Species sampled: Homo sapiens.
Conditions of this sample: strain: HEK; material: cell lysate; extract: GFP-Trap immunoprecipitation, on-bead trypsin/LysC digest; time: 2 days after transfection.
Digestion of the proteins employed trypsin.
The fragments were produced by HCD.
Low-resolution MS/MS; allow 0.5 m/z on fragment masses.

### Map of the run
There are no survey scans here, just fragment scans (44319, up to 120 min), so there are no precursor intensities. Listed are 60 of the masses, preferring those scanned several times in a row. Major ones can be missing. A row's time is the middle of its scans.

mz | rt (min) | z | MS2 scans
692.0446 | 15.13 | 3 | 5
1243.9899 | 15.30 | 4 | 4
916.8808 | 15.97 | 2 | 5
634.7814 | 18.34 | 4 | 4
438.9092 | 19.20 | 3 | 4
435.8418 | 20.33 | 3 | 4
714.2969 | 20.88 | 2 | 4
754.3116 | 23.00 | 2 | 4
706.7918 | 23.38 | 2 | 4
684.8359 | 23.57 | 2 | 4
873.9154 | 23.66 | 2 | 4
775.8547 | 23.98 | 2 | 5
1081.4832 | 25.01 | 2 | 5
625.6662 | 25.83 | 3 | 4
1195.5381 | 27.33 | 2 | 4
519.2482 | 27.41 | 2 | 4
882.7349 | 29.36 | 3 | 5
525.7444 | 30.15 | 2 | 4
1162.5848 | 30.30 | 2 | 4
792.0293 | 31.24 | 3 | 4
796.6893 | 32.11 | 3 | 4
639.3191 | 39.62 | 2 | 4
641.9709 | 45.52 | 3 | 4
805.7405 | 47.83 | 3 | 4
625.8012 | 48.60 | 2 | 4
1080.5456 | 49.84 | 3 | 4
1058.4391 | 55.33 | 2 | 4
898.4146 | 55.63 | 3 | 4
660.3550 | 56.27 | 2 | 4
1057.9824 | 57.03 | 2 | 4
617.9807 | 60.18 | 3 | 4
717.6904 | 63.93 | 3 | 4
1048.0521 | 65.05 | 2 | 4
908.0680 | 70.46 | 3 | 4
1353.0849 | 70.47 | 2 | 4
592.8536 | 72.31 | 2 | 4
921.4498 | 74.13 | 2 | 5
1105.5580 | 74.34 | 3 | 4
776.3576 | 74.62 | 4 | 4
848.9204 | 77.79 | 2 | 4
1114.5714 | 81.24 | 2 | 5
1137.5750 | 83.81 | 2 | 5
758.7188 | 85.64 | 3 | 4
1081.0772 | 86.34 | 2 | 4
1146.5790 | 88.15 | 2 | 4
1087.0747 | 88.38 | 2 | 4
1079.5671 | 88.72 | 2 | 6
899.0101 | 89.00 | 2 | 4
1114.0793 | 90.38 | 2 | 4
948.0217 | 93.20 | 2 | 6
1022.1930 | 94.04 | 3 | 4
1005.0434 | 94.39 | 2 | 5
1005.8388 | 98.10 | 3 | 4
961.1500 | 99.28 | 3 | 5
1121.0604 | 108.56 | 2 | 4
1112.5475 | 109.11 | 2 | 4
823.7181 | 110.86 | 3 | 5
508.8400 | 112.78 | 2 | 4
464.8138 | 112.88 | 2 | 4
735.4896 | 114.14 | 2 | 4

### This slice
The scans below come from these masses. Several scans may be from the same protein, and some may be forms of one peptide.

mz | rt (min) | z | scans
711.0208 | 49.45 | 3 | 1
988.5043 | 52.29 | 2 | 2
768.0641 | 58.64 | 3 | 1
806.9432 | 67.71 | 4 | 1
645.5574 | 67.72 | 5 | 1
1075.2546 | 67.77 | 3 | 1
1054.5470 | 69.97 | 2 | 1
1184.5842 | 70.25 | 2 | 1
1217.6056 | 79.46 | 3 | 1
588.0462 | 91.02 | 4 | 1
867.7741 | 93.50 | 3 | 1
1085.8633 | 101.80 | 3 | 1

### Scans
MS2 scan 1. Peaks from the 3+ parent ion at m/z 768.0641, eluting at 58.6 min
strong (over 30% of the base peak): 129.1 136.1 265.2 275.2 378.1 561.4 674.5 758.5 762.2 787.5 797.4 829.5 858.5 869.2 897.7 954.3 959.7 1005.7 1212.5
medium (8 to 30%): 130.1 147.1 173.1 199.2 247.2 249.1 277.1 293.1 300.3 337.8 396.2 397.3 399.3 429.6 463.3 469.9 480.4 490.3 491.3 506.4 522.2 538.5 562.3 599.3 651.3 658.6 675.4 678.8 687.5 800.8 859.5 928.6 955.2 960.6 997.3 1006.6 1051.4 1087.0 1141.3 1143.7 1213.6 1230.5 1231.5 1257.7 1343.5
Suggested sequence: EYCLGPTHEEAITALIASQKK
Conf.: highly likely, 90%
Identified fragments:
m/z 129.1: y1-H2O
m/z 136.1: immonium Y
m/z 147.1: y1
m/z 265.2: a2
m/z 275.2: y2
m/z 293.1: b2
m/z 337.8: y6++
m/z 378.1: b3-H2O
m/z 396.2: b3
m/z 480.4: y9++
m/z 490.3: y4
m/z 561.4: y5
m/z 562.3: y5 M+1
m/z 674.5: y6
m/z 675.4: y6 M+1
m/z 758.5: b14++
m/z 762.2: prec-H2O+++
m/z 787.5: y7
m/z 858.5: y8
m/z 859.5: y8 M+1
m/z 869.2: y16++
m/z 897.7: y17++
m/z 954.3: y18++
m/z 959.7: y9
m/z 960.6: y9 M+1
m/z 1005.7: y19++
m/z 1087.0: y20++
m/z 1143.7: y11
m/z 1212.5: b11-H2O
m/z 1213.6: b11-H2O M+1
m/z 1230.5: b11
m/z 1231.5: b11 M+1
m/z 1343.5: b12

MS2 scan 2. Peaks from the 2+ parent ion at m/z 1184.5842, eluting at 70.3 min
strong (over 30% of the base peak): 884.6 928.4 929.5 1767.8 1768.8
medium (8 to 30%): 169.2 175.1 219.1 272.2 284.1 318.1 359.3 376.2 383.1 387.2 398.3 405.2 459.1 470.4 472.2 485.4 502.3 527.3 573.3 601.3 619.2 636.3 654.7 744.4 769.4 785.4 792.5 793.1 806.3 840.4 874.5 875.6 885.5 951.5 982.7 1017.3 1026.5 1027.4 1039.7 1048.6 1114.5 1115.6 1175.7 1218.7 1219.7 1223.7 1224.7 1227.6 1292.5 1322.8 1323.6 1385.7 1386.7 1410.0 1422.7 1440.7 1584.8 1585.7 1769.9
Suggested sequence: SMVSPVPSPTGTISVPNSCPASPR
Conf.: highly likely, 90%
Identified fragments:
m/z 175.1: y1
m/z 219.1: b2
m/z 272.2: y2
m/z 318.1: b3
m/z 359.3: y3
m/z 387.2: b4-H2O
m/z 405.2: b4
m/z 502.3: b5
m/z 527.3: y5
m/z 573.3: a6
m/z 601.3: b6
m/z 785.4: b8
m/z 792.5: y16++
m/z 884.6: y18++
m/z 928.4: y9
m/z 929.5: y9 M+1
m/z 982.7: y20++
m/z 1114.5: y11
m/z 1115.6: y11 M+1
m/z 1175.7: prec-H2O++
m/z 1227.6: y12
m/z 1323.6: b14-H2O
m/z 1385.7: y14
m/z 1386.7: y14 M+1
m/z 1422.7: b15-H2O
m/z 1440.7: b15
m/z 1767.8: y18
m/z 1768.8: y18 M+1

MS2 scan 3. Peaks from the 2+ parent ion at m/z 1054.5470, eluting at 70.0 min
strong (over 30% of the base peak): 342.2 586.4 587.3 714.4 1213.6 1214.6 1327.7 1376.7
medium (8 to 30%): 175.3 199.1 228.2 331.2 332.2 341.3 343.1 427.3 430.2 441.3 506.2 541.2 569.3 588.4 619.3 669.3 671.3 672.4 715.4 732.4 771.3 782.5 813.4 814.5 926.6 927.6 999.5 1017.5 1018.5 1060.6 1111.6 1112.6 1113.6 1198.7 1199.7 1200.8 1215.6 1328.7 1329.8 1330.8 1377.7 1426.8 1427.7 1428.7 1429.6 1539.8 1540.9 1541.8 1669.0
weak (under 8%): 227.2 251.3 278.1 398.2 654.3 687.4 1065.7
Suggested sequence: IIDINYYPVPEACLSNKR
Conf.: highly likely, 90%
Identified fragments:
m/z 199.1: a2
m/z 227.2: b2
m/z 342.2: b3
m/z 427.3: a4
m/z 541.2: a5
m/z 569.3: b5
m/z 714.4: b6-H2O
m/z 732.4: b6
m/z 999.5: y9-H2O
m/z 1017.5: y9
m/z 1018.5: y9 M+1
m/z 1213.6: y11
m/z 1214.6: y11 M+1
m/z 1376.7: y12
m/z 1377.7: y12 M+1
m/z 1539.8: y13
m/z 1540.9: y13 M+1

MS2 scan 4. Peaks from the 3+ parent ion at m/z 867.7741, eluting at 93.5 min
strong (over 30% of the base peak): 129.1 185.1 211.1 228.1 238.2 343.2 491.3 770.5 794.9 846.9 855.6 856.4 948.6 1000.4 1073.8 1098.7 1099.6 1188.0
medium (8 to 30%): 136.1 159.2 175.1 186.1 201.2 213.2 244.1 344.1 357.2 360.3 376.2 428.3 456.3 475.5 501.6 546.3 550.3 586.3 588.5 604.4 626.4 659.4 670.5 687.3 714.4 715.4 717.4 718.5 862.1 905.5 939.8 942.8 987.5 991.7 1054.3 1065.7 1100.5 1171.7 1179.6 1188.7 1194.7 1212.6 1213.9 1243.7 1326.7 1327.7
Suggested sequence: VQDLFCSVGLNVNNPHFLIMQGR
Conf.: highly likely, 90%
Identified fragments:
m/z 175.1: y1
m/z 211.1: b2-NH3
m/z 228.1: b2
m/z 343.2: b3
m/z 360.3: y3
m/z 428.3: a4
m/z 456.3: b4
m/z 475.5: b9++
m/z 491.3: y4
m/z 501.6: y8++
m/z 586.3: b5-NH3 or y5-H2O
m/z 604.4: y5
m/z 717.4: y6
m/z 718.5: y6 M+1
m/z 770.5: y13++
m/z 855.6: y15++
m/z 862.1: prec-H2O+++
m/z 948.6: y17++
m/z 1000.4: y18++
m/z 1073.8: y19++
m/z 1098.7: y9
m/z 1099.6: y9 M+1
m/z 1188.0: y21++
m/z 1194.7: y10-H2O
m/z 1212.6: y10
m/z 1326.7: y11
m/z 1327.7: y11 M+1

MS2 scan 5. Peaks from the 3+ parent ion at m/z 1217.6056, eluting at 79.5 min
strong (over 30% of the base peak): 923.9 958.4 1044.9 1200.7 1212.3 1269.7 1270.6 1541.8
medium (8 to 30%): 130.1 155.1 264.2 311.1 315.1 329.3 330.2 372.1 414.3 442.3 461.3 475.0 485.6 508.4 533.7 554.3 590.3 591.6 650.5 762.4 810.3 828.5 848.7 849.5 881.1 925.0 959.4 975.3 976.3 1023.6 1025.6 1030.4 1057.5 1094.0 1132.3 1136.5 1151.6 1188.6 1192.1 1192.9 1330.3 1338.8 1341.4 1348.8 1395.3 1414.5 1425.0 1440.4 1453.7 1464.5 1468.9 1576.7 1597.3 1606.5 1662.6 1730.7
Suggested sequence: EAQLEEQFYLQALKLPNQTHPDVPVGDESQAR
Conf.: highly likely, 90%
Identified fragments:
m/z 311.1: b3-H2O
m/z 329.3: b3
m/z 414.3: a4
m/z 442.3: b4
m/z 461.3: y4
m/z 554.3: b5-NH3
m/z 590.3: y5
m/z 762.4: y7
m/z 810.3: b7-H2O
m/z 828.5: b7
m/z 923.9: y17++
m/z 958.4: y9
m/z 959.4: y9 M+1
m/z 975.3: b8
m/z 1044.9: y19++
m/z 1057.5: y10
m/z 1136.5: y21++
m/z 1200.7: y22++
m/z 1269.7: y12
m/z 1270.6: y12 M+1

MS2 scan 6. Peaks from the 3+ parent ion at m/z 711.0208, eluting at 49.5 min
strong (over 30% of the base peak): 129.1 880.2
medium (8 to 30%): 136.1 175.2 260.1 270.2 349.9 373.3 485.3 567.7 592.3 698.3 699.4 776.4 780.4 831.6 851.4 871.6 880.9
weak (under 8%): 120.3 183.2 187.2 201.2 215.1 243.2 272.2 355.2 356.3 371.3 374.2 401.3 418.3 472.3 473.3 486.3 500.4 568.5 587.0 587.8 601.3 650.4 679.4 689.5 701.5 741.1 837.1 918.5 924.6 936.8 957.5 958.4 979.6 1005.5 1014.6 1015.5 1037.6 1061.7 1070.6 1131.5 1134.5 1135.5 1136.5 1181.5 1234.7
Suggested sequence: MKIPPSEMFLSETDKYSK
Conf.: highly likely, 90%
Identified fragments:
m/z 120.3: immonium F
m/z 129.1: y1-H2O
m/z 136.1: immonium Y
m/z 187.2: b3++
m/z 243.2: b2-NH3
m/z 260.1: b2
m/z 355.2: b3-H2O
m/z 371.3: y6++
m/z 373.3: b3
m/z 374.2: b3 M+1
m/z 831.6: y14++
m/z 880.2: y15++
m/z 957.5: y8
m/z 958.4: y8 M+1
m/z 1061.7: b9
m/z 1070.6: y9

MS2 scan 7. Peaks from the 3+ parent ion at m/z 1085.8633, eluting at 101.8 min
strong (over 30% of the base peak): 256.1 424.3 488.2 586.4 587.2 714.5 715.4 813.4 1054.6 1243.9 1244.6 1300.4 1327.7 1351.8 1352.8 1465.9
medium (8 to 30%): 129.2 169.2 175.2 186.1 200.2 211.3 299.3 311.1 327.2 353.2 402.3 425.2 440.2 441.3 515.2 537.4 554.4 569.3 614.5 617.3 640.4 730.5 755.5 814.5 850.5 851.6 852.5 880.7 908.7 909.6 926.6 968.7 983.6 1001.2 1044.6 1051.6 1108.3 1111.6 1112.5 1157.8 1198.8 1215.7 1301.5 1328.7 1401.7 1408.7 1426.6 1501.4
Suggested sequence: AALANLCIGDVITAIDGENTSNMTHLEAQNR
Conf.: highly likely, 90%
Identified fragments:
m/z 175.2: y1
m/z 256.1: b3
m/z 299.3: a4
m/z 327.2: b4
m/z 424.3: b5-NH3
m/z 425.2: b5-NH3 M+1
m/z 441.3: b5
m/z 488.2: y4
m/z 537.4: b6-NH3
m/z 554.4: b6
m/z 617.3: y5
m/z 730.5: y6
m/z 908.7: y16++
m/z 1001.2: y18++
m/z 1051.6: y19++
m/z 1108.3: y20++
m/z 1157.8: y21++
m/z 1243.9: y23++
m/z 1300.4: y11 or y24++
m/z 1351.8: y25++
m/z 1401.7: y12

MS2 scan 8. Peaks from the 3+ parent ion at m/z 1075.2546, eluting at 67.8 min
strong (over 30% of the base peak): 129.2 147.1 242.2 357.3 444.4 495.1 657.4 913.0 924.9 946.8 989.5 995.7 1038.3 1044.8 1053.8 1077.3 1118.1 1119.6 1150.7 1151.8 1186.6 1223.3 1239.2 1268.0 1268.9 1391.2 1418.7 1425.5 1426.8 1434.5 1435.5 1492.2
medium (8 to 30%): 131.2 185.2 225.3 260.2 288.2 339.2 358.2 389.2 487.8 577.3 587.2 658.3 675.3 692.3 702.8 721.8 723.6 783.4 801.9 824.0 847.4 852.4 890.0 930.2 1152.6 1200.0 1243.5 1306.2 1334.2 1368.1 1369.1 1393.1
Suggested sequence: IQFTSLYHKEEAPASPLRPLYPQISPLK
Conf.: almost certain, 99%
Identified fragments:
m/z 129.2: y1-H2O
m/z 147.1: y1
m/z 242.2: b2 or y2-H2O
m/z 260.2: y2
m/z 339.2: y3-H2O
m/z 357.3: y3
m/z 389.2: b3
m/z 444.4: y4
m/z 577.3: b5
m/z 702.8: y19+++
m/z 847.4: b22+++
m/z 852.4: b15++
m/z 890.0: b23+++
m/z 924.9: y17++
m/z 1053.8: y19++
m/z 1118.1: y20++
m/z 1186.6: y21++
m/z 1268.0: y22++
m/z 1334.2: b23++
m/z 1368.1: y24++
m/z 1391.2: b24++
m/z 1418.7: y25++
m/z 1434.5: b25++
m/z 1492.2: y26++

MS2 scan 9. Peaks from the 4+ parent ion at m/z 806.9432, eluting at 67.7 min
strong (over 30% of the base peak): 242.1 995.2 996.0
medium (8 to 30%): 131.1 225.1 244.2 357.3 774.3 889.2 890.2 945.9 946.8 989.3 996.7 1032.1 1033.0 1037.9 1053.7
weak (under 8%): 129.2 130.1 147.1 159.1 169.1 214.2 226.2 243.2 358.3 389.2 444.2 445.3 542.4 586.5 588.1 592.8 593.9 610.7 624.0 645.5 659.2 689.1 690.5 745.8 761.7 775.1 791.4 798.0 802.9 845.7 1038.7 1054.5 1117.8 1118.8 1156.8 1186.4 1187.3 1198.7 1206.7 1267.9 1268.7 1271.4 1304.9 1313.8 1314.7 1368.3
Suggested sequence: IQFTSLYHKEEAPASPLRPLYPQISPLK isolated at M+1
Conf.: highly likely, 90%
Identified fragments:
m/z 129.2: y1-H2O
m/z 147.1: y1
m/z 214.2: a2
m/z 225.1: b2-NH3
m/z 242.1: b2
m/z 357.3: y3
m/z 358.3: y3 M+1
m/z 389.2: b3
m/z 444.2: y4
m/z 445.3: y4 M+1
m/z 690.5: b6
m/z 745.8: y20+++
m/z 761.7: y13++
m/z 791.4: y21+++
m/z 845.7: y22+++
m/z 889.2: y16++
m/z 945.9: y8
m/z 995.2: y26+++
m/z 1037.9: y27+++
m/z 1053.7: y19++
m/z 1117.8: y20++
m/z 1118.8: b9
m/z 1186.4: y21++
m/z 1267.9: y22++

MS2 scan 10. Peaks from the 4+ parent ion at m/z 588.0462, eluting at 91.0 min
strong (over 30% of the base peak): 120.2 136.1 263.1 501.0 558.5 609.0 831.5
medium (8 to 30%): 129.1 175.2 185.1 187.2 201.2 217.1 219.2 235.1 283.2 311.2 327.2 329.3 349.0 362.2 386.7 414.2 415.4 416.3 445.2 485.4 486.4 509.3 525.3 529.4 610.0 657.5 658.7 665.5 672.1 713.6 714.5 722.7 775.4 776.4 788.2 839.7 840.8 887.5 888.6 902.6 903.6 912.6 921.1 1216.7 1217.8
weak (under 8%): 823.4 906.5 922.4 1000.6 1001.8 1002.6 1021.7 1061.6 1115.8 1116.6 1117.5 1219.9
Suggested sequence: FDVFYCMNITDIDDKIIKR
Conf.: highly likely, 90%
Identified fragments:
m/z 120.2: immonium F
m/z 136.1: immonium Y
m/z 175.2: y1
m/z 235.1: a2
m/z 263.1: b2
m/z 329.3: y5++
m/z 362.2: b3
m/z 416.3: y3
m/z 501.0: y8++
m/z 509.3: b4
m/z 529.4: y4
m/z 558.5: y9++
m/z 609.0: y10++
m/z 657.5: y5
m/z 665.5: y11++
m/z 722.7: y12++
m/z 775.4: b6
m/z 788.2: y13++
m/z 839.7: y14++
m/z 887.5: y7
m/z 888.6: y7 M+1
m/z 906.5: b7
m/z 921.1: y15++
m/z 1000.6: y8
m/z 1001.8: y8 M+1
m/z 1002.6: b8-H2O
m/z 1115.8: y9
m/z 1216.7: y10
m/z 1217.8: y10 M+1

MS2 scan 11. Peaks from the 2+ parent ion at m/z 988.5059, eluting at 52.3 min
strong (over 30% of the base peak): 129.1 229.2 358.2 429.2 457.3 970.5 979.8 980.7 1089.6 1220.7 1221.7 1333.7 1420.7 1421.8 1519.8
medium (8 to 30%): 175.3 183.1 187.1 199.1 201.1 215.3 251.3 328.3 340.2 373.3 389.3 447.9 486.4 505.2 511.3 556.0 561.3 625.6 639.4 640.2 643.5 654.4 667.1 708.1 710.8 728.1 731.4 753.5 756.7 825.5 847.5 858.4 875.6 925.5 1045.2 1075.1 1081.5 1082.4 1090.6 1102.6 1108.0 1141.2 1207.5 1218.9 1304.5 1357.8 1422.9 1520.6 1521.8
Suggested sequence: VEEVVSLMNEDEKTVVR
Conf.: almost certain, 99%
Identified fragments:
m/z 201.1: a2
m/z 229.2: b2
m/z 340.2: b3-H2O
m/z 358.2: b3
m/z 373.3: y3
m/z 429.2: a4
m/z 457.3: b4
m/z 710.8: y12++
m/z 731.4: y6
m/z 979.8: prec-H2O++
m/z 1089.6: y9
m/z 1090.6: y9 M+1
m/z 1220.7: y10
m/z 1221.7: y10 M+1
m/z 1333.7: y11
m/z 1420.7: y12
m/z 1421.8: y12 M+1
m/z 1519.8: y13
m/z 1520.6: y13 M+1

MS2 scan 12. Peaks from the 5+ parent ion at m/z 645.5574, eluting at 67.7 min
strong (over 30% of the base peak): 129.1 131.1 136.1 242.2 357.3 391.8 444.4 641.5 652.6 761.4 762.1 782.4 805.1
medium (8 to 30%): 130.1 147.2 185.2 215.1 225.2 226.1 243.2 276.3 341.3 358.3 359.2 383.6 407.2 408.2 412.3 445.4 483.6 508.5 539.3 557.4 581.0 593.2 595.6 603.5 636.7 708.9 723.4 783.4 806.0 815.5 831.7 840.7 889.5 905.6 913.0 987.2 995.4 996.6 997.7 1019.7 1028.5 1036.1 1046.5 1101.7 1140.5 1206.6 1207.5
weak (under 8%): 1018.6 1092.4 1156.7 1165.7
Same neutral mass as scan 8, in a different charge state and at about the same time. Shared peaks include scan 8's y1, y3 and y4.
Suggested sequence: IQFTSLYHKEEAPASPLRPLYPQISPLK
Conf.: highly likely, 90%
Identified fragments:
m/z 129.1: y1-H2O
m/z 136.1: immonium Y
m/z 147.2: y1
m/z 225.2: b2-NH3
m/z 242.2: b2
m/z 357.3: y3
m/z 358.3: y3 M+1
m/z 391.8: y7++
m/z 444.4: y4
m/z 445.4: y4 M+1
m/z 557.4: y5
m/z 593.2: y16+++
m/z 782.4: y7
m/z 783.4: y7 M+1
m/z 805.1: y14++
m/z 831.7: y15-H2O++
m/z 840.7: y15++
m/z 1140.5: b20++

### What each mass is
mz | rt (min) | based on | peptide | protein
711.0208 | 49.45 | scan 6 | MKIPPSEMFLSETDKYSK | CARS1
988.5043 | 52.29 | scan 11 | VEEVVSLMNEDEKTVVR | IKBKB
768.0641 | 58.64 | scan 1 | EYCLGPTHEEAITALIASQKK | PARS2
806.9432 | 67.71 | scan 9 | IQFTSLYHKEEAPASPLRPLYPQISPLK isolated at M+1 | FOXK1
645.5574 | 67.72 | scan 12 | IQFTSLYHKEEAPASPLRPLYPQISPLK | FOXK1
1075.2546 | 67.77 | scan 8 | IQFTSLYHKEEAPASPLRPLYPQISPLK | FOXK1
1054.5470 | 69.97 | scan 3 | IIDINYYPVPEACLSNKR | RRM1
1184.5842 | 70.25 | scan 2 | SMVSPVPSPTGTISVPNSCPASPR | FOXK1
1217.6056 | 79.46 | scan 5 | EAQLEEQFYLQALKLPNQTHPDVPVGDESQAR | SARS2
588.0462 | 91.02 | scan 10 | FDVFYCMNITDIDDKIIKR | CARS1
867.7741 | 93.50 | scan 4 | VQDLFCSVGLNVNNPHFLIMQGR | SMC2
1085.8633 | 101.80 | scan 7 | AALANLCIGDVITAIDGENTSNMTHLEAQNR | PDLIM1

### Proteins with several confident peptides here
- Scans 2, 8, 9 and 12: 2 peptides of Forkhead box protein K1 (FOXK1, P85037). These scans cover residues 199-226 and 236-259 of its 733 residues.
- Scans 6 and 10: 2 peptides of Cysteine--tRNA ligase, cytoplasmic (CARS1, P49589). These scans cover residues 87-105 and 683-700 of its 748 residues.